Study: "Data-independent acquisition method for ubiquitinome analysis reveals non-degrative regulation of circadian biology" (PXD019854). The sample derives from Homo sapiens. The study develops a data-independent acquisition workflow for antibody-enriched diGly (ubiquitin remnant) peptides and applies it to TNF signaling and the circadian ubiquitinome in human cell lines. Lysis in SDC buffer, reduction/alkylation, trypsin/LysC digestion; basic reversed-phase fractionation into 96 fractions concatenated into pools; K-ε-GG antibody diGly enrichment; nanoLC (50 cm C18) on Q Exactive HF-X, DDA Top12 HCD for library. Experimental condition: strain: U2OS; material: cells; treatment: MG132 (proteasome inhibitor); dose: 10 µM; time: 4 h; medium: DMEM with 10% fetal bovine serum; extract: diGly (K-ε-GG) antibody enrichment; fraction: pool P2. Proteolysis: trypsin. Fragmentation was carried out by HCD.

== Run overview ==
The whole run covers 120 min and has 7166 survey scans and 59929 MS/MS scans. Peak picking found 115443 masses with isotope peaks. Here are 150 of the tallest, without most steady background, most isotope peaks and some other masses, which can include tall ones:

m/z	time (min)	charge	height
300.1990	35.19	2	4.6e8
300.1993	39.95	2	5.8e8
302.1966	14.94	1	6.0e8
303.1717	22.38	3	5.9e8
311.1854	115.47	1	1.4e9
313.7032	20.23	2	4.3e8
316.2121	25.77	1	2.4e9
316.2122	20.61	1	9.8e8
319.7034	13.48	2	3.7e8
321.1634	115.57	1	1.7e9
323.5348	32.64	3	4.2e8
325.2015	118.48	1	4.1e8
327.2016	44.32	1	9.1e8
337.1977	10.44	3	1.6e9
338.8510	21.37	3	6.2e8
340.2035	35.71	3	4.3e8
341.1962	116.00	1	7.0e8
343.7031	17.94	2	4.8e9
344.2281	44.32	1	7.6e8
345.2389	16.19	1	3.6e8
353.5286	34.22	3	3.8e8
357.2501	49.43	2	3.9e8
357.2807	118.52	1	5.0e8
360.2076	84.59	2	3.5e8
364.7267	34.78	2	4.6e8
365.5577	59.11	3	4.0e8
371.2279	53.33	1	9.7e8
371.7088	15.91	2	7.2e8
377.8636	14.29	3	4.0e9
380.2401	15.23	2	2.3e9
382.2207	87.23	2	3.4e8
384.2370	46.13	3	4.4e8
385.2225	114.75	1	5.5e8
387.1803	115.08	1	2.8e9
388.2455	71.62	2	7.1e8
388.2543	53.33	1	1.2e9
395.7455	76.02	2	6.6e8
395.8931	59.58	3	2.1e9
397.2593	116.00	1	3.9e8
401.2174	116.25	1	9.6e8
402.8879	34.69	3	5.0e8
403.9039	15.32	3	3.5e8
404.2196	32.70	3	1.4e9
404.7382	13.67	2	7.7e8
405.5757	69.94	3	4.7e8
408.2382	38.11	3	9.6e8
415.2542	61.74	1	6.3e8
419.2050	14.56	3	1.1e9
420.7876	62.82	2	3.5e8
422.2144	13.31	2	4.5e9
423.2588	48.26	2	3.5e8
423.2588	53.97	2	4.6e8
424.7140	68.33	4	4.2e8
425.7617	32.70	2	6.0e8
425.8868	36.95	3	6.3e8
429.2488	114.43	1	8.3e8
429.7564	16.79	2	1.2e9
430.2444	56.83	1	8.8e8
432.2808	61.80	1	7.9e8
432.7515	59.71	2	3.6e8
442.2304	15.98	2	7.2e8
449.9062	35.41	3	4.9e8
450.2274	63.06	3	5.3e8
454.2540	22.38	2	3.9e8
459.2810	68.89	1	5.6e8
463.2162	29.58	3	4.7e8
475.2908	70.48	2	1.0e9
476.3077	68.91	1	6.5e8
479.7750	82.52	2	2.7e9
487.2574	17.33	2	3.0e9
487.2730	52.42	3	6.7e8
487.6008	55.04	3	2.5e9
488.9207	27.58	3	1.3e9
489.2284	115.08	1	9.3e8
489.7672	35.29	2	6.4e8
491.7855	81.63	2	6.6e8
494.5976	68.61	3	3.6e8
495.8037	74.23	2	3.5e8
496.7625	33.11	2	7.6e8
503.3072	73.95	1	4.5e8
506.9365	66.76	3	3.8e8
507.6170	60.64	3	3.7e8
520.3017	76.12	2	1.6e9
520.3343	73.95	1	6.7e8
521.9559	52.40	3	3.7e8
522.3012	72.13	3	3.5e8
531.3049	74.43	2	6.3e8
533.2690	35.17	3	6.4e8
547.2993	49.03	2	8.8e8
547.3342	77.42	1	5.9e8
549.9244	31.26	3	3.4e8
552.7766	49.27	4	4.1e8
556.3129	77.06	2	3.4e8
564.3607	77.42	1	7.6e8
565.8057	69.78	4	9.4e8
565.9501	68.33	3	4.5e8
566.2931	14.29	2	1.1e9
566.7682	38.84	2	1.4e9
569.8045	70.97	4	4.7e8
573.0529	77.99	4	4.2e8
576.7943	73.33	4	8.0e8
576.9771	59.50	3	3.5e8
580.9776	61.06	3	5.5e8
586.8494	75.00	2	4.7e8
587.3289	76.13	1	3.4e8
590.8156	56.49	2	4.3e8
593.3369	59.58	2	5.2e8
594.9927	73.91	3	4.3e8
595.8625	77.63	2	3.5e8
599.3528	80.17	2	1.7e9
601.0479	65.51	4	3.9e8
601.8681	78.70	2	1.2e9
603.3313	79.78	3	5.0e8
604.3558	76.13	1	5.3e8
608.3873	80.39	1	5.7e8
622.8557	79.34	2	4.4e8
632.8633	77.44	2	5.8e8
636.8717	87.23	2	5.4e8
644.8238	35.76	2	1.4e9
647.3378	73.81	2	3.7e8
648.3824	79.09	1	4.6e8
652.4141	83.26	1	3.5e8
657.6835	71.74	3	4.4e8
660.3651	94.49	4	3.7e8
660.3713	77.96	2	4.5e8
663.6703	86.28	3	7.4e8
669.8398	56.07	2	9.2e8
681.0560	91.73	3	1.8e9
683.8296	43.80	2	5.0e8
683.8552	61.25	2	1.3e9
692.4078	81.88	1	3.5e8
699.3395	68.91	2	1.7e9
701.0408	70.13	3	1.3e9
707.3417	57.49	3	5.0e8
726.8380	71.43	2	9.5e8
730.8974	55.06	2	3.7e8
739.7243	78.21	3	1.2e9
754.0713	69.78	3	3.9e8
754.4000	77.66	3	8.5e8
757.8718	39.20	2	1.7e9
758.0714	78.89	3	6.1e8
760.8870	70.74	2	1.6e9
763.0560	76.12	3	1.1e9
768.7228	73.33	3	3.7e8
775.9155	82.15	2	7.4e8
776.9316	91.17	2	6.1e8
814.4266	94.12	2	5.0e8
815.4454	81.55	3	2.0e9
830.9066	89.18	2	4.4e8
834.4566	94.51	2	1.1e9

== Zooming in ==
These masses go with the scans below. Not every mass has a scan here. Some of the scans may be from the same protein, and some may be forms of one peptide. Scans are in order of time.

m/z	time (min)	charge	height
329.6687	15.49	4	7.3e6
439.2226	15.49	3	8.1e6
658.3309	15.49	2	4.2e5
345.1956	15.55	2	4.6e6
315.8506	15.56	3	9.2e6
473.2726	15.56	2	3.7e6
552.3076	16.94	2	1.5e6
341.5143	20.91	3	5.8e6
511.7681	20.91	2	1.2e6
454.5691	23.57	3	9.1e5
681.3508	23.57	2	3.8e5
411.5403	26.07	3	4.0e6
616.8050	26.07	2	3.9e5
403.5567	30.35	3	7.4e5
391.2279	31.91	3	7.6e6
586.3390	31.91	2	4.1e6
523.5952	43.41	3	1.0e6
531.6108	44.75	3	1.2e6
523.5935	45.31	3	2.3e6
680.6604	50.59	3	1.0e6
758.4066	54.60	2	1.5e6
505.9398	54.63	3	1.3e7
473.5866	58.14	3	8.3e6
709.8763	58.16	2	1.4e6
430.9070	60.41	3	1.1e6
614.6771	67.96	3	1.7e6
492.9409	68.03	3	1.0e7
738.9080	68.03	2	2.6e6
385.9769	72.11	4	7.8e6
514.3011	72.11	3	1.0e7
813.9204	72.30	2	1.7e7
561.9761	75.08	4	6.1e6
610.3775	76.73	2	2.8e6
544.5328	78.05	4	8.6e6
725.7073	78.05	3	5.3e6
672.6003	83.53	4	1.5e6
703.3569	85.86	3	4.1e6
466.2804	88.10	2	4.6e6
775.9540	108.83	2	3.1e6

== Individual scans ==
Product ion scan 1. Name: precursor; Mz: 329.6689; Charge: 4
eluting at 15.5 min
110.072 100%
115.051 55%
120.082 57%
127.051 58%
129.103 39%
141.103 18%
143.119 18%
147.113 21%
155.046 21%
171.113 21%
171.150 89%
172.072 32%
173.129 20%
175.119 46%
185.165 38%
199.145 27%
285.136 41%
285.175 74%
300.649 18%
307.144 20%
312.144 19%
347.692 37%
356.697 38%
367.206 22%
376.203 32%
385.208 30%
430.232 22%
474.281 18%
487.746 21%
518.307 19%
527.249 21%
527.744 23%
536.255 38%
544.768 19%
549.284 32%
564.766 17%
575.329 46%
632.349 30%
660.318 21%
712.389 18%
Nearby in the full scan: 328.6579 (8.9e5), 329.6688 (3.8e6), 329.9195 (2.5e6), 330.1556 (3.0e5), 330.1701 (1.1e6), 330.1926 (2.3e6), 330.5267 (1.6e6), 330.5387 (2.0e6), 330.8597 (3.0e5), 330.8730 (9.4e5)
Peak annotations: {"y1 +R": 175.119, "y4 +TNK(+114.04)": 632.349, "y5^2+ +H": 385.208, "b2 +LG": 171.113, "y5-H2O^2+": 376.203, "y8-NH3^2+": 564.766, "a2": 143.119, "immonium H": 110.072, "immonium F": 120.082}
Shortlist:
1. LGNDFHTNK(+114.04)R [probable, 90%]

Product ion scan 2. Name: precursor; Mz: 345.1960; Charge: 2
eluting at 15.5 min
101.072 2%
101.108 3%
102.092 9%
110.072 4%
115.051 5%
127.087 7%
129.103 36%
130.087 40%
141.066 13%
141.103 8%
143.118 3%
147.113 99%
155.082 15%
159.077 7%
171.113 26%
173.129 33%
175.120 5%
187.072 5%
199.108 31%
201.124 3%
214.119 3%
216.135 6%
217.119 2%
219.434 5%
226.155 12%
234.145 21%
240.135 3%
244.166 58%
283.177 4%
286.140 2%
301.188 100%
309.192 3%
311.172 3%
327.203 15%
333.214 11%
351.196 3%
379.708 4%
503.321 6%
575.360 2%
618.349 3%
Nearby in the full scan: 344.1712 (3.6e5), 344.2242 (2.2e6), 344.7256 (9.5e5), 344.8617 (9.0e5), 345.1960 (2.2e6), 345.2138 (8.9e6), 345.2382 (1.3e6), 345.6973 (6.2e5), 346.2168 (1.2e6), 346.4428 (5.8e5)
Peak annotations: {"y1 +K": 147.113, "y2 +S": 234.145, "y3 +V": 333.214, "y5 +GI": 503.321, "y6 +D": 618.349, "b2 +AD": 187.072, "y1-H2O": 129.103, "y1-NH3": 130.087, "y2-H2O": 216.135, "y2-NH3": 217.119, "a2": 159.077, "int DGI": 286.140, "immonium K": 101.108}
Shortlist:
1. ADGIVSK [probable, 85%]
2. something else [outside chance, 15%]

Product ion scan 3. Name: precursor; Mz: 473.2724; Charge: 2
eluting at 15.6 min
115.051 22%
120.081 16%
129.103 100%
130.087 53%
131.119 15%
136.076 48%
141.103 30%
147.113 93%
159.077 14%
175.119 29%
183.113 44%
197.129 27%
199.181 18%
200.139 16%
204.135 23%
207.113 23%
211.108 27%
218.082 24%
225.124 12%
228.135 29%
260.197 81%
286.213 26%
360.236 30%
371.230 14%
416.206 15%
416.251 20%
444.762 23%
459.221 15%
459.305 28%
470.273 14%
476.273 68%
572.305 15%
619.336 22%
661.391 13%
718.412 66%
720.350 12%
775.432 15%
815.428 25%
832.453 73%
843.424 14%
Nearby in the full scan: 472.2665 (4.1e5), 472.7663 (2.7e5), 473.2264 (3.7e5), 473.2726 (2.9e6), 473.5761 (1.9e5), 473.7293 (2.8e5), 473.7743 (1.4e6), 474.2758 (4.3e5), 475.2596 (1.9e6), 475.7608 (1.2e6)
Peak annotations: {"y1 +K": 147.113, "y2 +L": 260.197, "y4 +SE": 476.273, "y5 +K(+114.04)": 718.412, "y6 +N": 832.453, "b2 +LN": 228.135, "b3 +K(+114.04)": 470.273, "y1-H2O": 129.103, "y1-NH3": 130.087, "y3-H2O": 371.230, "y6-NH3": 815.428, "b2-NH3": 211.108, "a2": 200.139, "int K(+114.04)SE": 459.221, "int K(+114.04)SEL": 572.305}
Shortlist:
1. LNK(+114.04)SELK [probable, 90%]

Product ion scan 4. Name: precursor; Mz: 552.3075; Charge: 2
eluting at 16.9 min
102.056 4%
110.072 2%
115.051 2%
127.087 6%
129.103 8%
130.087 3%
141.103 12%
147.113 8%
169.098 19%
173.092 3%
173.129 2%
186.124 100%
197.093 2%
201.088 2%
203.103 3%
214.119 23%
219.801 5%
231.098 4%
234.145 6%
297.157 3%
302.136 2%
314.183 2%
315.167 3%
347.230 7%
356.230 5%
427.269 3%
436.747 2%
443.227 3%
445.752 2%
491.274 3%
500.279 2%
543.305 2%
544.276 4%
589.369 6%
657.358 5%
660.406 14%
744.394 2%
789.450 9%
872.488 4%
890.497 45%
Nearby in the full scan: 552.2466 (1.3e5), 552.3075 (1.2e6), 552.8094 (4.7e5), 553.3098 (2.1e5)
Peak annotations: {"y1 +K": 147.113, "y2 +S": 234.145, "y3 +L": 347.230, "y4 +K(+114.04)": 589.369, "y5 +A": 660.406, "y6 +E": 789.450, "y7 +T": 890.497, "y7^2+": 445.752, "b2 +NV": 214.119, "b3 +T": 315.167, "y1-H2O": 129.103, "y1-NH3": 130.087, "y7-H2O": 872.488, "y7-H2O^2+": 436.747, "b2-NH3": 197.093, "b3-H2O": 297.157, "a2": 186.124, "precursor-H2O^2+": 543.305, "int EA-CO": 173.092, "int EA": 201.088, "int TE-CO": 203.103, "int TE": 231.098, "int TEA": 302.136, "int AK(+114.04)": 314.183, "int K(+114.04)L": 356.230, "int AK(+114.04)L": 427.269, "int EAK(+114.04)": 443.227, "int TEAK(+114.04)": 544.276, "immonium E": 102.056}
Shortlist:
1. NVTEAK(+114.04)LSK [secure, 99%]

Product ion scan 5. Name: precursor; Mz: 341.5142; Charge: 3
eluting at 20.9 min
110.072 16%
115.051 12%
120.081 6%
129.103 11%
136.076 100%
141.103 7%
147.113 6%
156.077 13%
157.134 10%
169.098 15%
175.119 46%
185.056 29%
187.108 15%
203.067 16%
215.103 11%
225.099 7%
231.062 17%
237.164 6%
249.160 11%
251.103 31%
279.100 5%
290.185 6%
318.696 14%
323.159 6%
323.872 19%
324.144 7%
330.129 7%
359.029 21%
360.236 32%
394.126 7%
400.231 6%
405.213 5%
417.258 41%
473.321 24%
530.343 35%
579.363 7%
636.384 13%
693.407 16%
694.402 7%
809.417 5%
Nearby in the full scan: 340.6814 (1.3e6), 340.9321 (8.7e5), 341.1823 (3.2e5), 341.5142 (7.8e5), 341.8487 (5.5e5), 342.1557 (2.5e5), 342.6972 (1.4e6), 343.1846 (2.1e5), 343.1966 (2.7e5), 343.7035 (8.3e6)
Peak annotations: {"y1 +R": 175.119, "y2 +K(+114.04)": 417.258, "y3 +I": 530.343, "y4 +Y": 693.407, "b2 +VD": 215.103, "b3 +D": 330.129, "y2-NH3": 400.231, "a2": 187.108, "int DD-CO": 203.067, "int DD": 231.062, "int DY-CO": 251.103, "int DY": 279.100, "int DDY": 394.126, "immonium Y": 136.076}
Shortlist:
1. VDDYIK(+114.04)R [secure, 99%]

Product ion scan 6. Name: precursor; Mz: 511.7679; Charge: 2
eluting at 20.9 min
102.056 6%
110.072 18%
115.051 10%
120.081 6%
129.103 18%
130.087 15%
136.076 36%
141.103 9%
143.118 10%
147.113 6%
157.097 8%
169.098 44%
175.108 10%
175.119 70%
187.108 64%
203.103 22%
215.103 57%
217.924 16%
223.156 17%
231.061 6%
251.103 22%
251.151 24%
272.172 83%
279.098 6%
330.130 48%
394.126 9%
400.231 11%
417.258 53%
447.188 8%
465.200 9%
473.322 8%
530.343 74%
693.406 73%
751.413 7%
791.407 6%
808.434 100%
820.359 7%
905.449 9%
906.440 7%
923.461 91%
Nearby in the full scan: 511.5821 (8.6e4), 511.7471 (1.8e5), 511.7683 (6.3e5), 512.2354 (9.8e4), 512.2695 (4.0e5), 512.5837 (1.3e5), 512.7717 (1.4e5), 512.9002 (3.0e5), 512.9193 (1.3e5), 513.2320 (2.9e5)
The same neutral mass as scan 5, at another charge and at about the same time. Shared peaks include scan 5's b2, b3, y1, y2, y3 and y4.
Peak annotations: {"y1 +R": 175.119, "y2 +K(+114.04)": 417.258, "y3 +I": 530.343, "y4 +Y": 693.406, "y5 +D": 808.434, "y6 +D": 923.461, "b2 +VD": 215.103, "b3 +D": 330.130, "y2-NH3": 400.231, "y5-NH3": 791.407, "y6-H2O": 905.449, "y6-NH3": 906.440, "a2": 187.108, "int DD": 231.061, "int DY-CO": 251.103, "int DY": 279.098, "int DDY": 394.126, "immonium Y": 136.076}
Shortlist:
1. VDDYIK(+114.04)R [secure, 99%]

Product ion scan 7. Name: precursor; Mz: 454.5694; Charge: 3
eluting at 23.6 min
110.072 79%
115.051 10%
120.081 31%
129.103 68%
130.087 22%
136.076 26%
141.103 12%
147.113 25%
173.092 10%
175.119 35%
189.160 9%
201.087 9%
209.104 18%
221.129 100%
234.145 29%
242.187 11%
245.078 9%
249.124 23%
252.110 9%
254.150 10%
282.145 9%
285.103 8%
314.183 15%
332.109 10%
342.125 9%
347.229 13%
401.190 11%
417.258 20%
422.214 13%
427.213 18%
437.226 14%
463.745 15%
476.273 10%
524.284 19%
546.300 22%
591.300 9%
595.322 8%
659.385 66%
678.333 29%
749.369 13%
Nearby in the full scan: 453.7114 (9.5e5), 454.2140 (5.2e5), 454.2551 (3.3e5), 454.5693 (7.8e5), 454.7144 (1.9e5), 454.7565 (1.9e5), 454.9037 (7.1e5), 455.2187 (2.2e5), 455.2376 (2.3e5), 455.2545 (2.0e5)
Peak annotations: {"y1 +K": 147.113, "y2 +S": 234.145, "y3 +L": 347.229, "y4 +E": 476.273, "y5 +D": 591.300, "y6 +S": 678.333, "y7 +A": 749.369, "b2 +EA": 201.087, "y1-H2O": 129.103, "y1-NH3": 130.087, "b3-H2O": 282.145, "b4-H2O": 524.284, "b5-H2O": 595.322, "a2": 173.092, "int SDE": 332.109}
Shortlist:
1. EAVK(+114.04)AASDELSK [secure, 99%]

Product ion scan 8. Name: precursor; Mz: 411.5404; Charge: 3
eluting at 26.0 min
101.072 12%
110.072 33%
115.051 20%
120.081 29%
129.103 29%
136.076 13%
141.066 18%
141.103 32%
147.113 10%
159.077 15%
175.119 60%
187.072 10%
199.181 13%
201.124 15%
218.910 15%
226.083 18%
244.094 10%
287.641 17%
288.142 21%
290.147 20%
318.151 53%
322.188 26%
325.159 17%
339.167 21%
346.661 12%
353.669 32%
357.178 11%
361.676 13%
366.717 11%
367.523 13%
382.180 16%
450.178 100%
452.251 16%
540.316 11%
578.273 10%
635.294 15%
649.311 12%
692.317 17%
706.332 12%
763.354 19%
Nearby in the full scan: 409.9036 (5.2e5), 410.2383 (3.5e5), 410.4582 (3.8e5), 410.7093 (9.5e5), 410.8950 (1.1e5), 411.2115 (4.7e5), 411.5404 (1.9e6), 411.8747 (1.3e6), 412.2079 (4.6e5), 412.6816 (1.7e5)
Peak annotations: {"y1 +R": 175.119, "y2 +D": 290.147, "y3 +C(+57.02)": 450.178, "y4 +K(+114.04)": 692.317, "y4^2+": 346.661, "y5 +A": 763.354, "y5^2+": 382.180, "b2 +QD": 244.094, "b3 +L": 357.178, "b2-H2O": 226.083, "b3-H2O": 339.167, "b4-H2O": 452.251, "a1": 101.072}
Shortlist:
1. QDLLAK(+114.04)C(+57.02)DR [secure, 99%]

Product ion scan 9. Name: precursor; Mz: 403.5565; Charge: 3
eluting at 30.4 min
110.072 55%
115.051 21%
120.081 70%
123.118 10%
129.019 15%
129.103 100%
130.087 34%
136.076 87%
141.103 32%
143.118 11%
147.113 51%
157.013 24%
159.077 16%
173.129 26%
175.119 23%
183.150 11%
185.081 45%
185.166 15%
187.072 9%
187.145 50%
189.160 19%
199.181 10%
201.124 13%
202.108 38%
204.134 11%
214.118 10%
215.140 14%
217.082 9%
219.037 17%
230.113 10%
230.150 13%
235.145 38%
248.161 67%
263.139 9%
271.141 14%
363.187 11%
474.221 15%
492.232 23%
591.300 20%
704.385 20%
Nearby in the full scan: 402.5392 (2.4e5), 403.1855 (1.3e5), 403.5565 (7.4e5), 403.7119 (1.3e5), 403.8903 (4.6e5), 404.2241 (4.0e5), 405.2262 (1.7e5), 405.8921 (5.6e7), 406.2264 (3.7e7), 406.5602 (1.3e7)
Peak annotations: {"y1 +K": 147.113, "y2 +T": 248.161, "y3 +D": 363.187, "y4 +E": 492.232, "y5 +V": 591.300, "y6 +L": 704.385, "b2 +VY": 263.139, "y1-H2O": 129.103, "y1-NH3": 130.087, "y2-H2O": 230.150, "y4-H2O": 474.221, "a2": 235.145, "immonium Y": 136.076}
Shortlist:
1. VYK(+114.04)LVEDTK [secure, 99%]

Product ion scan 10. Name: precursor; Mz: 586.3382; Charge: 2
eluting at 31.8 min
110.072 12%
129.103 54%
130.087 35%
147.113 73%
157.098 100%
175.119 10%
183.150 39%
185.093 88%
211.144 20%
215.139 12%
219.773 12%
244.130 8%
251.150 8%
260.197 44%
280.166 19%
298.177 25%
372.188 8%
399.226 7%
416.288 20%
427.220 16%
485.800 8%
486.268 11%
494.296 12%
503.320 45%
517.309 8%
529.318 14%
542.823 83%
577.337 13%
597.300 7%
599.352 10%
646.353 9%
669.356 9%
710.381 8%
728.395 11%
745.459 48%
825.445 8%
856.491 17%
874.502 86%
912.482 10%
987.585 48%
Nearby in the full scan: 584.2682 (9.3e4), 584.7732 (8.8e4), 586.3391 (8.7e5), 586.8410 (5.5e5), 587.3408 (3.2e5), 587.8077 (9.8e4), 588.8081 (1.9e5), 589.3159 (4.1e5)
Peak annotations: {"y1 +K": 147.113, "y2 +L": 260.197, "y4 +GV": 416.288, "y5 +S": 503.320, "y6 +K(+114.04)": 745.459, "y7 +E": 874.502, "y8 +I": 987.585, "y8^2+": 494.296, "y9^2+ +P": 542.823, "b2 +SP": 185.093, "b3 +I": 298.177, "b4 +E": 427.220, "b5 +K(+114.04)": 669.356, "b8 +SGV": 912.482, "y1-H2O": 129.103, "y1-NH3": 130.087, "y7-H2O": 856.491, "b3-H2O": 280.166, "a2": 157.098, "a4": 399.226, "precursor-H2O^2+": 577.337, "int PI-CO": 183.150, "int PI": 211.144, "int SGV": 244.130, "int EK(+114.04)": 372.188, "int K(+114.04)SGV": 486.268}
Shortlist:
1. SPIEK(+114.04)SGVLK [secure, 99%]

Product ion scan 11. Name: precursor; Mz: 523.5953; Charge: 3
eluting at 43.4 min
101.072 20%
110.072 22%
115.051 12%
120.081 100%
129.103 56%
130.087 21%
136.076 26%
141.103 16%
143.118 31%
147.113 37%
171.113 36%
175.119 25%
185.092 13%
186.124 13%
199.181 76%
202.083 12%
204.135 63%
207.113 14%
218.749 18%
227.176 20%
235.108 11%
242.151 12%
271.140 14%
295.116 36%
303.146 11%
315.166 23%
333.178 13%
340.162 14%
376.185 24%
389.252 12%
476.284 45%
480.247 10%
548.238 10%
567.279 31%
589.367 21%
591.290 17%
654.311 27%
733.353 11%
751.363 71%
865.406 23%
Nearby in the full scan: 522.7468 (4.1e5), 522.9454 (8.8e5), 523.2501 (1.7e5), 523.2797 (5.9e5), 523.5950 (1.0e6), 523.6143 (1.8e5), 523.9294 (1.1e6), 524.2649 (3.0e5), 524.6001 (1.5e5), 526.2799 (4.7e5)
Peak annotations: {"y1 +K": 147.113, "y2 +G": 204.135, "y3 +E": 333.178, "y4 +F": 480.247, "y5 +S": 567.279, "y6 +S": 654.311, "y7 +P": 751.363, "y7^2+": 376.185, "y8 +N": 865.406, "b2 +IG": 171.113, "b4 +GS": 315.166, "y1-H2O": 129.103, "y1-NH3": 130.087, "y2-H2O": 186.124, "y7-H2O": 733.353, "a2": 143.118, "int GG": 115.051, "int PS": 185.092, "int GGS": 202.083, "int SF-CO": 207.113, "int SF": 235.108, "int PSSFE": 548.238, "int SFK(+114.04)N": 591.290, "immonium F": 120.081}
Shortlist:
1. IGGSFK(+114.04)NPSSFEGK [secure, 99%]

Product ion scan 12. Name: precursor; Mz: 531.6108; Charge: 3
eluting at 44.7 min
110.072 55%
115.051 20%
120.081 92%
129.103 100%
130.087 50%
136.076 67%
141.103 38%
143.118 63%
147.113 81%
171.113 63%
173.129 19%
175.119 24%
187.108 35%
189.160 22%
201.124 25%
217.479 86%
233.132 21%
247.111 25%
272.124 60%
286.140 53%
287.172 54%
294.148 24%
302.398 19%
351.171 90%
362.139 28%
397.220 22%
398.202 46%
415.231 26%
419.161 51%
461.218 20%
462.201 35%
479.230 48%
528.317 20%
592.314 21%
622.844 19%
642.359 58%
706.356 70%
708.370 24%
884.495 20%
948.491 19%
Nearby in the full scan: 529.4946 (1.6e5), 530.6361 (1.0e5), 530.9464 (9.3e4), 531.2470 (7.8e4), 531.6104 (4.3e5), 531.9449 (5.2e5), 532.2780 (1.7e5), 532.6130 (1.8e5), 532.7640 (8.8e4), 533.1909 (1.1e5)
Peak annotations: {"y1 +K": 147.113, "y2 +M(+15.99)": 294.148, "y3 +G": 351.171, "y4 +Q": 479.230, "y5 +I": 592.314, "y6 +N": 706.356, "y7 +K(+114.04)": 948.491, "b2 +IG": 171.113, "b3 +D": 286.140, "y1-H2O": 129.103, "y1-NH3": 130.087, "y3-CH4SO": 287.172, "y4-CH4SO": 415.231, "y4-H2O": 461.218, "y4-NH3": 462.201, "y5-CH4SO": 528.317, "y6-CH4SO": 642.359, "y7-CH4SO": 884.495, "a2": 143.118, "int GDV": 272.124, "int DVM(+15.99)": 362.139, "int GDVM(+15.99)": 419.161}
Shortlist:
1. IGDVM(+15.99)LK(+114.04)NIQGM(+15.99)K [secure, 99%]

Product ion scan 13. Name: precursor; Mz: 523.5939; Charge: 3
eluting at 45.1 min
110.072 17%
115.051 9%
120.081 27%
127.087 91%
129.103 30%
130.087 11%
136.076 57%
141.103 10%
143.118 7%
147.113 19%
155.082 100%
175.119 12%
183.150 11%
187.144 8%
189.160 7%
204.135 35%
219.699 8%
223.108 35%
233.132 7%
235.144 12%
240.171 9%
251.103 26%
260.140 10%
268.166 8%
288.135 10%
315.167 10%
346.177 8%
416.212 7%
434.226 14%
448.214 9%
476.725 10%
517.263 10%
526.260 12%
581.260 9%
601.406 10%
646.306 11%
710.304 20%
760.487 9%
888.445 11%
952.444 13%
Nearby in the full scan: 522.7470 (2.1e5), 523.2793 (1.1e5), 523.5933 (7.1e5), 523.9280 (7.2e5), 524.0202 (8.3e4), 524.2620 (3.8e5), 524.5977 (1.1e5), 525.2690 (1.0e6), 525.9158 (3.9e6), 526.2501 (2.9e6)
Peak annotations: {"y1 +K": 147.113, "y2 +G": 204.135, "y4 +TE": 434.226, "y5 +M(+15.99)": 581.260, "y6 +E": 710.304, "y7 +K(+114.04)": 952.444, "y7^2+": 476.725, "y8^2+ +V": 526.260, "b2 +GP": 155.082, "b3 +L": 268.166, "y1-H2O": 129.103, "y1-NH3": 130.087, "y3-H2O": 315.167, "y4-H2O": 416.212, "y5-CH4SO": 517.263, "y6-CH4SO": 646.306, "y7-CH4SO": 888.445, "a2": 127.087, "a3": 240.171, "int SY-CO": 223.108, "int SY": 251.103, "immonium Y": 136.076}
Shortlist:
1. GPLSYVK(+114.04)EM(+15.99)TEGK [secure, 99%]

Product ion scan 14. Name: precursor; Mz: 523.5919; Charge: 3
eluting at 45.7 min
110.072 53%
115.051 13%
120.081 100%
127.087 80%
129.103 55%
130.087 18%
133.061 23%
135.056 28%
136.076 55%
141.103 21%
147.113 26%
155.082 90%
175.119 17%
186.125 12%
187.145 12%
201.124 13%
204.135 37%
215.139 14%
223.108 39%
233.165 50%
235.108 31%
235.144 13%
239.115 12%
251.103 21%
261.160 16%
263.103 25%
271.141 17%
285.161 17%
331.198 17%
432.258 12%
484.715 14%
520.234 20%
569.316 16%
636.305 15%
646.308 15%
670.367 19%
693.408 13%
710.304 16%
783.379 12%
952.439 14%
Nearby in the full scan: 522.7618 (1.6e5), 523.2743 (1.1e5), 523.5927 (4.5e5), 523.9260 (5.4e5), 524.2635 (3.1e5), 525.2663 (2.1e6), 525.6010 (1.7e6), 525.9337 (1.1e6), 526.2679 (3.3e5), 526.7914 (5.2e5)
The same precursor as scan 13. The peaks in common include scan 13's b2, y1, y2, y6 and y7.
Peak annotations: {"y1 +K": 147.113, "y2 +G": 204.135, "y6": 710.304, "y7 +K(+114.04)": 952.439, "b2 +GP": 155.082, "y1-H2O": 129.103, "y1-NH3": 130.087, "y2-H2O": 186.125, "y6-CH4SO": 646.308, "a2": 127.087, "immonium Y": 136.076}
Shortlist:
1. GPLSYVK(+114.04)EM(+15.99)TEGK [probable, 90%]

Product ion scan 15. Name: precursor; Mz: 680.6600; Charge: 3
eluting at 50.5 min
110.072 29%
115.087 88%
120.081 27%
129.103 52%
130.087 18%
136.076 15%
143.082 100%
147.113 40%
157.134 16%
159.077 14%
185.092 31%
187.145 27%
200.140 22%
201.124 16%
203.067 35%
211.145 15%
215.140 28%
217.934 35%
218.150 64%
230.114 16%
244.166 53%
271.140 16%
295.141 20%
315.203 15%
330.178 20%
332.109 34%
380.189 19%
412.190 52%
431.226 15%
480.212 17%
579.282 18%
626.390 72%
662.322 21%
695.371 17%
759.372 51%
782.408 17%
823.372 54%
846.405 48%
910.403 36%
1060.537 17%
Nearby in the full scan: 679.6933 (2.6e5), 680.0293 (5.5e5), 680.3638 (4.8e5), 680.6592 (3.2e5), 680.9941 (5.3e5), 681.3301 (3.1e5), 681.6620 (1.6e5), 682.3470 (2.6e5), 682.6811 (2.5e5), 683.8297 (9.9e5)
Peak annotations: {"y1 +K": 147.113, "y2 +A": 218.150, "y4 +M(+15.99)D": 480.212, "y5 +V": 579.282, "y7 +PM(+15.99)": 823.372, "y7^2+": 412.190, "y8 +S": 910.403, "b2 +AA": 143.082, "b3 +S": 230.114, "y1-H2O": 129.103, "y1-NH3": 130.087, "y2-H2O": 200.140, "y2-NH3": 201.124, "y6-CH4SO": 662.322, "y7-CH4SO": 759.372, "y7-CH4SO^2+": 380.189, "y8-CH4SO": 846.405, "y10-CH4SO": 1060.537, "a2": 115.087, "int SDE": 332.109, "int SK(+114.04)T": 431.226}
Shortlist:
1. AASDELSK(+114.04)TISPM(+15.99)VM(+15.99)DAK [probable, 90%]

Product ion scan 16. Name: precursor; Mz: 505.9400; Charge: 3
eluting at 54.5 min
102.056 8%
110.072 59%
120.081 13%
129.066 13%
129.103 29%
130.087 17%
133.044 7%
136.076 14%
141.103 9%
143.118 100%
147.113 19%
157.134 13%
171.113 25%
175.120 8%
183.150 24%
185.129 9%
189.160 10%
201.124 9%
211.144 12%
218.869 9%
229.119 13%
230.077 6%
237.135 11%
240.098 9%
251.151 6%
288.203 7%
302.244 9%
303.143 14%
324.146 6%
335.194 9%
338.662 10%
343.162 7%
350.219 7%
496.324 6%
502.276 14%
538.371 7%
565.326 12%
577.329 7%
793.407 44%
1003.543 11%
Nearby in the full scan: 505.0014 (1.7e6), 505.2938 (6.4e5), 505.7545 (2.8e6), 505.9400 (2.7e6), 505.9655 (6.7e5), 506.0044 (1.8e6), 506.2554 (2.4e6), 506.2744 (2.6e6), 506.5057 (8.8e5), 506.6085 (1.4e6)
Peak annotations: {"y1 +K": 147.113, "y3 +ST": 335.194, "y4 +K(+114.04)": 577.329, "y6 +SE": 793.407, "y8 +PI": 1003.543, "y8^2+": 502.276, "b2 +GL": 171.113, "y1-H2O": 129.103, "y1-NH3": 130.087, "a2": 143.118, "int LDN": 343.162, "immonium E": 102.056}
Shortlist:
1. GLLDNPISEK(+114.04)STK [secure, 99%]

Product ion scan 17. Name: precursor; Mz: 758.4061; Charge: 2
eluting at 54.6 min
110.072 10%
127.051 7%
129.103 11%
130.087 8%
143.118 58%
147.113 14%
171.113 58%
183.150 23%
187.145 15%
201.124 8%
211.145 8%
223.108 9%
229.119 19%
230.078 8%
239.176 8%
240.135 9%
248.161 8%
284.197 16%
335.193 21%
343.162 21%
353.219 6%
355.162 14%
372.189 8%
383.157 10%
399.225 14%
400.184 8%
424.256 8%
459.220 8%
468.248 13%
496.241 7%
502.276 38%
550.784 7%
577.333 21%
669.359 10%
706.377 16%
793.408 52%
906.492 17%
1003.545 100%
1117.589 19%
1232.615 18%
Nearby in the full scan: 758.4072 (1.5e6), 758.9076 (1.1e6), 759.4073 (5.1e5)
Same neutral mass as scan 16, in a different charge state and at about the same time. Recurring here: scan 16's b2, y1, y3, y4, y6, y8 and y8^2+.
Peak annotations: {"y1 +K": 147.113, "y2 +T": 248.161, "y3 +S": 335.193, "y4 +K(+114.04)": 577.333, "y5 +E": 706.377, "y6 +S": 793.408, "y7 +I": 906.492, "y8 +P": 1003.545, "y8^2+": 502.276, "y9 +N": 1117.589, "y10 +D": 1232.615, "b2 +GL": 171.113, "b3 +L": 284.197, "b4 +D": 399.225, "y1-H2O": 129.103, "y1-NH3": 130.087, "y9-NH3^2+": 550.784, "b5-NH3": 496.241, "a2": 143.118, "int PI-CO": 183.150, "int IS": 201.124, "int PI": 211.145, "int LD": 229.119, "int DN": 230.078, "int LDN": 343.162, "int EK(+114.04)": 372.189, "int SEK(+114.04)": 459.220, "int PISEK(+114.04)": 669.359}
Shortlist:
1. GLLDNPISEK(+114.04)STK [secure, 99%]

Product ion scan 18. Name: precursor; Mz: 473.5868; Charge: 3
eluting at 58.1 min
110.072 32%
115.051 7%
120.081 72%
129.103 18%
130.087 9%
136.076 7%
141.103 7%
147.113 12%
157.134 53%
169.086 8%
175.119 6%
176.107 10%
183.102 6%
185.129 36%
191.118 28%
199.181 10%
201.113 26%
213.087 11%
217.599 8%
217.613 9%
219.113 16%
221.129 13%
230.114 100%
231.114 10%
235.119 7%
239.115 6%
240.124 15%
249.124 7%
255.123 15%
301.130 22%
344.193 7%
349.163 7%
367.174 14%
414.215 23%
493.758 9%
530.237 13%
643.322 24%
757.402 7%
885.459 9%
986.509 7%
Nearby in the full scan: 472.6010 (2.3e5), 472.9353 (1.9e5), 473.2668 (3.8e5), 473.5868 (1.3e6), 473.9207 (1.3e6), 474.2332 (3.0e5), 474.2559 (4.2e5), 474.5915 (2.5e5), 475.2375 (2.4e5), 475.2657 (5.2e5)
Peak annotations: {"y2 +PN": 230.114, "y3 +H": 367.174, "y4 +Y": 530.237, "y5 +I": 643.322, "y6 +K(+114.04)": 885.459, "y7 +T": 986.509, "y7^2+": 493.758, "b2 +IA": 185.129, "y1-H2O": 115.051, "y2-NH3": 213.087, "y3-H2O": 349.163, "a2": 157.134, "int AF-CO": 191.118, "int AF": 219.113, "int FT-CO": 221.129, "int FT-H2O": 231.114, "int HP": 235.119, "int FT": 249.124, "int YH": 301.130, "int TK(+114.04)": 344.193, "int IYH": 414.215, "immonium H": 110.072, "immonium F": 120.081, "immonium Y": 136.076}
Shortlist:
1. IAFTTK(+114.04)IYHPN [secure, 99%]

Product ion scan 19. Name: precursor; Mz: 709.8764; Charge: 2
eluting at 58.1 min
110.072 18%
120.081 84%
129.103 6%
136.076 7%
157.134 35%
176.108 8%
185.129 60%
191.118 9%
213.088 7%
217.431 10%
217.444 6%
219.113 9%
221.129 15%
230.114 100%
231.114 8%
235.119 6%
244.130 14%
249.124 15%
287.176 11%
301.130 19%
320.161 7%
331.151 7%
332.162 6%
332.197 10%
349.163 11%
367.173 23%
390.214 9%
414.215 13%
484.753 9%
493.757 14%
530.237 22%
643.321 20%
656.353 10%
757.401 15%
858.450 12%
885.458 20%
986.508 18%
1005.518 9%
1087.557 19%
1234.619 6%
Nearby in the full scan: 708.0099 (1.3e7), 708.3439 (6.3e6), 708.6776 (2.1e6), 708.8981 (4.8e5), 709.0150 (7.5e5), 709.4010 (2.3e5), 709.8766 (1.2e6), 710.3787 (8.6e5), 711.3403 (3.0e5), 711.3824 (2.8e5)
The same neutral mass as scan 18, in a different charge state and at about the same time. The peaks in common include that scan's b2, y2, y3, y4, y5, y6, y7 and y7^2+.
Peak annotations: {"y2 +PN": 230.114, "y3 +H": 367.173, "y4 +Y": 530.237, "y5 +I": 643.321, "y6 +K(+114.04)": 885.458, "y7 +T": 986.508, "y7^2+": 493.757, "y8 +T": 1087.557, "y9 +F": 1234.619, "b2 +IA": 185.129, "b3 +F": 332.197, "y2-NH3": 213.088, "y3-H2O": 349.163, "y7-H2O^2+": 484.753, "a2": 157.134, "int AF-CO": 191.118, "int AF": 219.113, "int FT-CO": 221.129, "int FT-H2O": 231.114, "int HP": 235.119, "int FT": 249.124, "int YH": 301.130, "int AFT": 320.161, "int IYH": 414.215, "int K(+114.04)IYH": 656.353, "immonium H": 110.072, "immonium F": 120.081, "immonium Y": 136.076}
Shortlist:
1. IAFTTK(+114.04)IYHPN [secure, 99%]

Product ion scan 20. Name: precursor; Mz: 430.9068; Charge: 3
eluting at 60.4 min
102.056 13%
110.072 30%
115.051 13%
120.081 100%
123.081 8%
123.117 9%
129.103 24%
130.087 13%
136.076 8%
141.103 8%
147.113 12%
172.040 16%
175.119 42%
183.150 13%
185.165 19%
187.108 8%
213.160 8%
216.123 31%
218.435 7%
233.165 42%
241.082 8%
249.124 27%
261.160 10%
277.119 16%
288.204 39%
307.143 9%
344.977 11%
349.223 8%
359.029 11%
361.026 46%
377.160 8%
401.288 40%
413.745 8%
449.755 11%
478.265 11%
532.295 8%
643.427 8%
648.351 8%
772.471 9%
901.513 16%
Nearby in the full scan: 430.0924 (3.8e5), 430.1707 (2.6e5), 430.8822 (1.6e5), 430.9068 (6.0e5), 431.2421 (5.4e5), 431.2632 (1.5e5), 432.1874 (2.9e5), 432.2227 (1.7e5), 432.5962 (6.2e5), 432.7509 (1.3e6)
Peak annotations: {"y1 +R": 175.119, "y2 +L": 288.204, "y3 +L": 401.288, "y4 +K(+114.04)": 643.427, "y5 +E": 772.471, "y6 +E": 901.513, "b2 +LF": 261.160, "a2": 233.165, "int FE-CO": 249.124, "int FE": 277.119, "immonium E": 102.056, "immonium F": 120.081}
Shortlist:
1. LFEEEK(+114.04)LLR [secure, 98%]

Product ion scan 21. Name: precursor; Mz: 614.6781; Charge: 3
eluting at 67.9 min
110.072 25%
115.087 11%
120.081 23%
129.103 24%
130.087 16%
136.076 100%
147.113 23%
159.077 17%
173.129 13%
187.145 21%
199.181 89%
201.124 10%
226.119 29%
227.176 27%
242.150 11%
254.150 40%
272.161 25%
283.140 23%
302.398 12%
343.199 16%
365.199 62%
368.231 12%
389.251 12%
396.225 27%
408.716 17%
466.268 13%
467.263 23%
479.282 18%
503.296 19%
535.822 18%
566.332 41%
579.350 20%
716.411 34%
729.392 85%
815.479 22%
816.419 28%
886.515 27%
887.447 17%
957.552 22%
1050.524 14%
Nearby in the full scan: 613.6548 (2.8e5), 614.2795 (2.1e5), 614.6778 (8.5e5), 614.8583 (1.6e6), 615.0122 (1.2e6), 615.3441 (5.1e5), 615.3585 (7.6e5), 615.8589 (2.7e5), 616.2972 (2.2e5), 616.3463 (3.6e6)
Peak annotations: {"y1 +K": 147.113, "y2 +K(+114.04)": 389.251, "y3 +N": 503.296, "y5 +PE": 729.392, "y5^2+": 365.199, "y6 +S": 816.419, "y6^2+": 408.716, "y8 +YA": 1050.524, "b2 +LL": 227.176, "y1-H2O": 129.103, "y1-NH3": 130.087, "a2": 199.181, "int PQ": 226.119, "int GLA": 242.150, "int PQG": 283.140, "int LPQG": 396.225, "int PQGLA": 467.263, "int PQGLAV": 566.332, "immonium Y": 136.076}
Shortlist:
1. LLPQGLAVYASPENK(+114.04)K [secure, 98%]
Another precursor seems to contribute: ASLAAVHLFTAK (2+), giving b2 159.077, b3 272.161, b4 343.199, y4 466.268, y5 579.350, y6 716.411, y7 815.479, y8 886.515, y9 957.552

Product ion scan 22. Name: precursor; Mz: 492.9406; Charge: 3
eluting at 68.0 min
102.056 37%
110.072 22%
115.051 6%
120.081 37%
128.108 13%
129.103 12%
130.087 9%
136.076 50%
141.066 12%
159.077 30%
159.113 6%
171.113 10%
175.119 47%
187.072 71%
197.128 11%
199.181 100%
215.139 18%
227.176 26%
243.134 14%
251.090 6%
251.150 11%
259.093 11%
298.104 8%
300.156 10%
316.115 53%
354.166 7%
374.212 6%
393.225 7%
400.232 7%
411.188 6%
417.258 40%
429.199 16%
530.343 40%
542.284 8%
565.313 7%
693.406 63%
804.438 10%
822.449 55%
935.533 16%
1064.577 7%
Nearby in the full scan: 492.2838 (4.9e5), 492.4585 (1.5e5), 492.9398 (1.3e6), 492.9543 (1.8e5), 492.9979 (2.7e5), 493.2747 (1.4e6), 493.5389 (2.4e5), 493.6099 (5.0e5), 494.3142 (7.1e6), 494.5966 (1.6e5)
Peak annotations: {"y1 +R": 175.119, "y2 +K(+114.04)": 417.258, "y3 +L": 530.343, "y4 +Y": 693.406, "y5 +E": 822.449, "y6 +I": 935.533, "y7 +E": 1064.577, "b2 +LL": 227.176, "b5 +GEE": 542.284, "y2-NH3": 400.232, "y5-H2O": 804.438, "a2": 199.181, "int GE-CO": 159.077, "int LG": 171.113, "int GE": 187.072, "int EI-CO": 215.139, "int EI": 243.134, "int EE": 259.093, "int GEE-H2O": 298.104, "int LGE": 300.156, "int GEE": 316.115, "int LGEE": 429.199, "immonium E": 102.056, "immonium Y": 136.076}
Shortlist:
1. LLGEEIEYLK(+114.04)R [secure, 99%]

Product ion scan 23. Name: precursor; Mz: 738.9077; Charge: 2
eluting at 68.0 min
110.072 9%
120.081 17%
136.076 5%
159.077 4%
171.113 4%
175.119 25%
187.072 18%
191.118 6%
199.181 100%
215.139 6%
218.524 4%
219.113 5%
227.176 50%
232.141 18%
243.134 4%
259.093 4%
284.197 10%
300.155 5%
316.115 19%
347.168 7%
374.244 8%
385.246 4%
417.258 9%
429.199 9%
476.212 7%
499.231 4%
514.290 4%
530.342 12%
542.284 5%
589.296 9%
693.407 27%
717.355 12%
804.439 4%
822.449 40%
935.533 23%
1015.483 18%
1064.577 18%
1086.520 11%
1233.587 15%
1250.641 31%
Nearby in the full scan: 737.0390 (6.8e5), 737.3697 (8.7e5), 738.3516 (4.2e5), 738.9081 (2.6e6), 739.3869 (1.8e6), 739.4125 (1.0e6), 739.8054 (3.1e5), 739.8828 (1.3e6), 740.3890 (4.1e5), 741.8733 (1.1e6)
Same neutral mass as scan 22, in a different charge state and at about the same time. The peaks in common include that scan's b5, y1, y2, y3, y4, y5, y6 and y7.
Peak annotations: {"y1 +R": 175.119, "y2 +K(+114.04)": 417.258, "y3 +L": 530.342, "y4 +Y": 693.407, "y5 +E": 822.449, "y6 +I": 935.533, "y7 +E": 1064.577, "y9 +GE": 1250.641, "b2 +LL": 227.176, "b3 +G": 284.197, "b5 +EE": 542.284, "y5-H2O": 804.439, "a2": 199.181, "a5": 514.290, "int GE-CO": 159.077, "int LG": 171.113, "int GE": 187.072, "int EI-CO": 215.139, "int EI": 243.134, "int EE": 259.093, "int LGE": 300.155, "int GEE": 316.115, "int LGEE": 429.199, "immonium Y": 136.076}
Shortlist:
1. LLGEEIEYLK(+114.04)R [secure, 99%]

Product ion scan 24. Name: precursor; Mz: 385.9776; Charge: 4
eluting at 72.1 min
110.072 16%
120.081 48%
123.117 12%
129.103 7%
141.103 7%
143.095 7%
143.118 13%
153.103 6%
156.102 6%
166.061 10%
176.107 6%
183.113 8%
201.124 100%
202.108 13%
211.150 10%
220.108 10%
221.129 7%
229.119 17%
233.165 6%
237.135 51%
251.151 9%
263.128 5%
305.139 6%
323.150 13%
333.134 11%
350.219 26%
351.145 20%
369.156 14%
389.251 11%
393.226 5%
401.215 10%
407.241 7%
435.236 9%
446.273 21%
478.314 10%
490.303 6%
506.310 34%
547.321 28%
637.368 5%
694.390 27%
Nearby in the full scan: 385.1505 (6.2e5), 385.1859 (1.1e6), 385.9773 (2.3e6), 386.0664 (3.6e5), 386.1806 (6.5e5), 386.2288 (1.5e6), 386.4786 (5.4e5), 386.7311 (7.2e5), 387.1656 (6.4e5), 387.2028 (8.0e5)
Peak annotations: {"y2 +K(+114.04)K": 389.251, "y3 +G": 446.273, "y4 +T": 547.321, "y4^3+": 183.113, "y5 +F": 694.390, "b2 +VH": 237.135, "b3 +L": 350.219, "b5 +VG": 506.310, "y1-H2O": 129.103, "a5": 478.314, "int ID-CO": 201.124, "int ID": 229.119, "int HL": 251.151, "int TGK(+114.04)": 401.215, "int HLVG": 407.241, "immonium H": 110.072, "immonium F": 120.081}
Shortlist:
1. VHLVGIDIFTGK(+114.04)K [secure, 98%]

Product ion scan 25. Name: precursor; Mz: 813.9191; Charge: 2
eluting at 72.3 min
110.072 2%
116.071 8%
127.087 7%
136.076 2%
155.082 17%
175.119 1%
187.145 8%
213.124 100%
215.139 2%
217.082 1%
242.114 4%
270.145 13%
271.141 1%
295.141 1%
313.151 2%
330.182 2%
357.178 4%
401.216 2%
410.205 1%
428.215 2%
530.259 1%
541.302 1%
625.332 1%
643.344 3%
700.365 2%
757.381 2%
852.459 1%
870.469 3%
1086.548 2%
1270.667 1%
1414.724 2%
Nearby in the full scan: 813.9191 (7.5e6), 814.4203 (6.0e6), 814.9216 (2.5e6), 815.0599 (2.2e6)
Peak annotations: {"y1 +P": 116.071, "y2 +P": 213.124, "y3 +G": 270.145, "y4 +S": 357.178, "y5 +A": 428.215, "y6 +L": 541.302, "b2 +SK(+114.04)": 330.182, "b3 +A": 401.216, "b4 +E": 530.259, "b5 +L": 643.344, "b6 +G": 700.365, "b7 +G": 757.381, "b8 +I": 870.469, "b10 +SE": 1086.548, "b12 +LA": 1270.667, "b14 +SG": 1414.724, "y5-H2O": 410.205, "b2-NH3": 313.151, "b5-H2O": 625.332, "b8-H2O": 852.459, "int GP-CO": 127.087, "int GP": 155.082, "int SE": 217.082, "int SGP": 242.114}
Shortlist:
1. SK(+114.04)AELGGISELASGPP [secure, 99%]

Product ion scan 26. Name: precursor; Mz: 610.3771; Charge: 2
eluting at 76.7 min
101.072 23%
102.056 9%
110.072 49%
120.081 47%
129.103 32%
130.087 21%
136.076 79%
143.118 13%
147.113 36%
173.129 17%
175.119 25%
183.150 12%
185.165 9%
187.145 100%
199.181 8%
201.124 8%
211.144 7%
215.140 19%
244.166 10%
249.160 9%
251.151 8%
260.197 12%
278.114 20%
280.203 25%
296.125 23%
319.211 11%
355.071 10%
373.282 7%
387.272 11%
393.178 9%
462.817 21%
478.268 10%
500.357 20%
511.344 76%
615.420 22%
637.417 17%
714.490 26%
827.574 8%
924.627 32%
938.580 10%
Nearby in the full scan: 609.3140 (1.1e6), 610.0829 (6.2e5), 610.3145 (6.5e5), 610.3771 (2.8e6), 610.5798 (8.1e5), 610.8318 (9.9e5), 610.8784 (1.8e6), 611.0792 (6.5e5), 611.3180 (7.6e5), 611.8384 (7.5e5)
Peak annotations: {"y1 +K": 147.113, "y2 +L": 260.197, "y3 +I": 373.282, "y4 +K(+114.04)": 615.420, "y5 +V": 714.490, "y6 +I": 827.574, "y7 +P": 924.627, "y7^2+": 462.817, "y8^2+ +P": 511.344, "b3 +(-17.03)-QSP": 296.125, "b4 +P": 393.178, "y1-H2O": 129.103, "y1-NH3": 130.087, "b3-H2O": 278.114, "immonium Q": 101.072}
Shortlist:
1. (-17.03)-QSPPIVK(+114.04)ILK [secure, 99%]

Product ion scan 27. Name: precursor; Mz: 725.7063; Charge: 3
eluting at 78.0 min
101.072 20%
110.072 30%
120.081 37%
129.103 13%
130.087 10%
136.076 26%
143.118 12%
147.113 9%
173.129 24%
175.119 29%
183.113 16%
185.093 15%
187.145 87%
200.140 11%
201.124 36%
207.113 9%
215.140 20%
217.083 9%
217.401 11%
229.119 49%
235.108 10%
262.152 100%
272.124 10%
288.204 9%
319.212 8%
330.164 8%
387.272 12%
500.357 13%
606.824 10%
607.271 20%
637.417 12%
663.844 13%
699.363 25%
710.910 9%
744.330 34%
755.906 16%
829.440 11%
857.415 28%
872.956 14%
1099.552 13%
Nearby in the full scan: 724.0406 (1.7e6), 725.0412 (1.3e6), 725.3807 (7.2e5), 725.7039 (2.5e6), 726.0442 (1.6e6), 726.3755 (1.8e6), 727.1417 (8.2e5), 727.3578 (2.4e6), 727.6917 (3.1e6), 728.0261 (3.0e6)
Peak annotations: {"y1 +R": 175.119, "y2 +S": 262.152, "y5 +TED": 607.271, "y6 +H": 744.330, "y7 +L": 857.415, "y8 +K(+114.04)": 1099.552, "y9^2+ +L": 606.824, "y10^2+ +N": 663.844, "y11^2+ +A": 699.363, "y12^2+ +L": 755.906, "y13^2+ +F": 829.440, "y14^2+ +S": 872.956, "b2 +ID": 229.119, "b3 +T": 330.164, "a2": 201.124, "int SF-CO": 207.113, "int DT": 217.083, "int SF": 235.108, "immonium H": 110.072, "immonium F": 120.081}
Shortlist:
1. IDTTSFLANLK(+114.04)LHTEDSR [secure, 99%]

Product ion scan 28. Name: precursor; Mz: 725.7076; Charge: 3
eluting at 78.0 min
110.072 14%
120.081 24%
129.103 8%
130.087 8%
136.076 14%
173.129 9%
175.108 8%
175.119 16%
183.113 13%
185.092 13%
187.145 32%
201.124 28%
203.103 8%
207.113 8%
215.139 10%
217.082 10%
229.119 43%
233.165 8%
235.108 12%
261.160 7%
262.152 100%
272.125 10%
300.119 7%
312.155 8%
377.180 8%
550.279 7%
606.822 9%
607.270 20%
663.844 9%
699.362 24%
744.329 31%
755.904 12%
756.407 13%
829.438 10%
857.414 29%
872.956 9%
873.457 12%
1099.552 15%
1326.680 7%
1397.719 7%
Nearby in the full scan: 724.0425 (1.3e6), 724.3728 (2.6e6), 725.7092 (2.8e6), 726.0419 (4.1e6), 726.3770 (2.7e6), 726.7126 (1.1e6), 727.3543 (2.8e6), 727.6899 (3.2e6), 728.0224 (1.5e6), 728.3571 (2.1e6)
The same precursor as scan 27 and at about the same time. Recurring here: scan 27's y7, y8, y9^2+, y10^2+, y11^2+, y12^2+, y13^2+ and y14^2+.
Peak annotations: {"y1 +R": 175.119, "y2 +S": 262.152, "y3 +D": 377.180, "y5 +TE": 607.270, "y6 +H": 744.329, "y7 +L": 857.414, "y8 +K(+114.04)": 1099.552, "y8^2+": 550.279, "y9^2+ +L": 606.822, "y10 +N": 1326.680, "y10^2+": 663.844, "y11 +A": 1397.719, "y11^2+": 699.362, "y12^2+ +L": 755.904, "y13^2+ +F": 829.438, "y14^2+ +S": 872.956, "b2 +ID": 229.119, "b3-H2O": 312.155, "a2": 201.124, "int TT-CO": 175.108, "int TT-H2O": 185.092, "int TT": 203.103, "int SF-CO": 207.113, "int DT": 217.082, "int FL-CO": 233.165, "int SF": 235.108, "int FL": 261.160, "immonium H": 110.072, "immonium F": 120.081, "y12^2+ isotope": 756.407, "y14^2+ isotope": 873.457}
Shortlist:
1. IDTTSFLANLK(+114.04)LHTEDSR [secure, 99%]

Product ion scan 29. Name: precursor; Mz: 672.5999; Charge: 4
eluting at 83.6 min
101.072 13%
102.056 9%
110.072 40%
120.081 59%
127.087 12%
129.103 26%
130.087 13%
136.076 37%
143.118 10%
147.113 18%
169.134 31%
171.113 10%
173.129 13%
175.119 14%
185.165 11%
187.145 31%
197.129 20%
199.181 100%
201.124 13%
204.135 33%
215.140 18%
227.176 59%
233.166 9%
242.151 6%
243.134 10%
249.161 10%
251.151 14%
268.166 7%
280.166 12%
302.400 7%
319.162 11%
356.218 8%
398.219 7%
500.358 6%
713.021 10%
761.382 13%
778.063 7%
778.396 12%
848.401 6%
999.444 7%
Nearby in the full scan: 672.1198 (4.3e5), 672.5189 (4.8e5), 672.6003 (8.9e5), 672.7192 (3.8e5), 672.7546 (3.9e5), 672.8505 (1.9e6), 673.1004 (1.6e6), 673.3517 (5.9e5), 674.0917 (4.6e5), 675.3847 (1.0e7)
Peak annotations: {"y1 +K": 147.113, "y2 +G": 204.135, "y3 +D": 319.162, "y9": 999.444, "y15^2+": 848.401, "y21^3+": 778.063, "b2 +IL": 227.176, "b3 +E": 356.218, "y1-H2O": 129.103, "y1-NH3": 130.087, "a2": 199.181, "int VA-CO": 143.118, "int PV-CO": 169.134, "int VA": 171.113, "int IS-CO": 173.129, "int PV": 197.129, "int IS": 201.124, "int LE-CO": 215.140, "int QI": 242.151, "int LE": 243.134, "int HL": 251.151, "int PVA": 268.166, "immonium Q": 101.072, "immonium E": 102.056, "immonium H": 110.072, "y21^3+ isotope": 778.396}
Shortlist:
1. ILEPVAQQISHLVIM(+15.99)HEEGEVDGK [probable, 90%]

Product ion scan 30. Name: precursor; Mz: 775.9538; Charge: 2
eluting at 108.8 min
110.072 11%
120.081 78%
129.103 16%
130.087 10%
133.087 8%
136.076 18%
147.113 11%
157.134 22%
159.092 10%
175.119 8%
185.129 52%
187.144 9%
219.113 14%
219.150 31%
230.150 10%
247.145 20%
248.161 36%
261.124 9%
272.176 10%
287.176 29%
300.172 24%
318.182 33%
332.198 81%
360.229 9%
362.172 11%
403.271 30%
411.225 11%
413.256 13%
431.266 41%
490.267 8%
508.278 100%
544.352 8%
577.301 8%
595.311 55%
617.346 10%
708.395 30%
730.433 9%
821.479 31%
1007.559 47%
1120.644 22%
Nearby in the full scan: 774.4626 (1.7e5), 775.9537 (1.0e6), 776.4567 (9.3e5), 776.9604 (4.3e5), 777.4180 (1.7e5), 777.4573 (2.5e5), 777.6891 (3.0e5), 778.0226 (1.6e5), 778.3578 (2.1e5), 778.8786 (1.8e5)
Peak annotations: {"y1 +K": 147.113, "y2 +T": 248.161, "y3 +Y": 411.225, "y4 +P": 508.278, "y5 +S": 595.311, "y6 +L": 708.395, "y7 +L": 821.479, "y8 +W": 1007.559, "y9 +I": 1120.644, "b2 +IA": 185.129, "b3 +F": 332.198, "b4 +V": 431.266, "b5 +I": 544.352, "b6 +W": 730.433, "y1-H2O": 129.103, "y1-NH3": 130.087, "y2-H2O": 230.150, "y4-H2O": 490.267, "y5-H2O": 577.301, "b4-H2O": 413.256, "a2": 157.134, "a4": 403.271, "int AF": 219.113, "int FV-CO": 219.150, "int FV": 247.145, "int PY": 261.124, "int IW-CO": 272.176, "int IW": 300.172, "int AFV": 318.182, "int FVI": 360.229, "int PYT": 362.172, "immonium F": 120.081, "immonium Y": 136.076, "immonium W": 159.092}
Shortlist:
1. IAFVIWLLSPYTK [secure, 99%]

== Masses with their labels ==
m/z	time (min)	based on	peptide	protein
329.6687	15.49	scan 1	LGNDFHTNK(+114.04)R	RPS17
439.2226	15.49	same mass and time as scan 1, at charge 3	LGNDFHTNK(+114.04)R	RPS17
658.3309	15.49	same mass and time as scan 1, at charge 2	LGNDFHTNK(+114.04)R	RPS17
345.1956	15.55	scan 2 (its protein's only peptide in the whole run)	ADGIVSK	RPS21 (rests on one peptide)
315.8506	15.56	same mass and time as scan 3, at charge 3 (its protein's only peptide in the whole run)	LNK(+114.04)SELK	S100A4 (rests on one peptide)
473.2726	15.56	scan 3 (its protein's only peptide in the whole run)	LNK(+114.04)SELK	S100A4 (rests on one peptide)
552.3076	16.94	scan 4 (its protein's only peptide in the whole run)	NVTEAK(+114.04)LSK	SRBD1 (rests on one peptide)
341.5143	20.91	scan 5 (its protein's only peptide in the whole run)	VDDYIK(+114.04)R	UBE2F (rests on one peptide)
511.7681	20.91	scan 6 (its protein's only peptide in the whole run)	VDDYIK(+114.04)R	UBE2F (rests on one peptide)
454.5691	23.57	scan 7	EAVK(+114.04)AASDELSK	VCL
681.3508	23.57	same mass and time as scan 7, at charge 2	EAVK(+114.04)AASDELSK	VCL
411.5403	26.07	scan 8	QDLLAK(+114.04)C(+57.02)DR	VCL
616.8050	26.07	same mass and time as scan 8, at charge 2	QDLLAK(+114.04)C(+57.02)DR	VCL
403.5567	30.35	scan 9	VYK(+114.04)LVEDTK	MRPL9
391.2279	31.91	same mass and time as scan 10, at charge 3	SPIEK(+114.04)SGVLK	KNL1
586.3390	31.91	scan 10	SPIEK(+114.04)SGVLK	KNL1
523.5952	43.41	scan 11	IGGSFK(+114.04)NPSSFEGK	SC5D
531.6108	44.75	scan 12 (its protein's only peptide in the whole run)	IGDVM(+15.99)LK(+114.04)NIQGM(+15.99)K	FARP1 (rests on one peptide)
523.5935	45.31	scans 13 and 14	GPLSYVK(+114.04)EM(+15.99)TEGK	SC5D
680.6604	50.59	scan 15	AASDELSK(+114.04)TISPM(+15.99)VM(+15.99)DAK	VCL
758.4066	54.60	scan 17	GLLDNPISEK(+114.04)STK	KNL1
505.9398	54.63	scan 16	GLLDNPISEK(+114.04)STK	KNL1
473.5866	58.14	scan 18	IAFTTK(+114.04)IYHPN	UBE2D1
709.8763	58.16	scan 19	IAFTTK(+114.04)IYHPN	UBE2D1
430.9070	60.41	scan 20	LFEEEK(+114.04)LLR	MRPL9
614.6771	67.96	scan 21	LLPQGLAVYASPENK(+114.04)K	MRPL9
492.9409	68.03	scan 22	LLGEEIEYLK(+114.04)R	KNL1
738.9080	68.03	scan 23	LLGEEIEYLK(+114.04)R	KNL1
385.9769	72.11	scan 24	VHLVGIDIFTGK(+114.04)K	EIF5A (or a close relative)
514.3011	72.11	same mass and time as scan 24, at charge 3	VHLVGIDIFTGK(+114.04)K	EIF5A (or a close relative)
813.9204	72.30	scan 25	SK(+114.04)AELGGISELASGPP	SLC41A3 (or a close relative)
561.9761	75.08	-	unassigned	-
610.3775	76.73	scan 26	(-17.03)-QSPPIVK(+114.04)ILK	SLC41A3 (or a close relative)
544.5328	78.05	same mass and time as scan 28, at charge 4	IDTTSFLANLK(+114.04)LHTEDSR	KNL1
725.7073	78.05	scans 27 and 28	IDTTSFLANLK(+114.04)LHTEDSR	KNL1
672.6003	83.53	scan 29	ILEPVAQQISHLVIM(+15.99)HEEGEVDGK	VCL
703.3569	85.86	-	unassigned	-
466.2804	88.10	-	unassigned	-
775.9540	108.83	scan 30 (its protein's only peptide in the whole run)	IAFVIWLLSPYTK	REEP2 (or a close relative) (rests on one peptide)

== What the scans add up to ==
- Scans 7, 8, 15 and 29: 4 peptides of Vinculin (VCL, P18206). These scans cover residues 12-35, 539-547 and 781-802 of its 1134 residues.
- Scans 9, 20 and 21: 3 peptides of Large ribosomal subunit protein bL9m (MRPL9, Q9BYD2). These scans cover residues 79-87 and 123-147 of its 267 residues.
- Scans 10, 16, 17, 22, 23, 27 and 28: 4 peptides of Outer kinetochore KNL1 complex subunit KNL1 (KNL1, Q8NG31). These scans cover residues 190-220, 837-846 and 2238-2248 of its 2342 residues.
- Scans 11, 13 and 14: 2 peptides of Lathosterol oxidase (SC5D, O75845). These scans cover residues 250-276 of its 299 residues.
- Scans 25 and 26: 2 peptides of Isoform 5 of Solute carrier family 41 member 3 (SLC41A3, Q96GZ6-5). These scans cover residues 265-274 and 463-478 of its 478 residues. Each could also come from a close relative.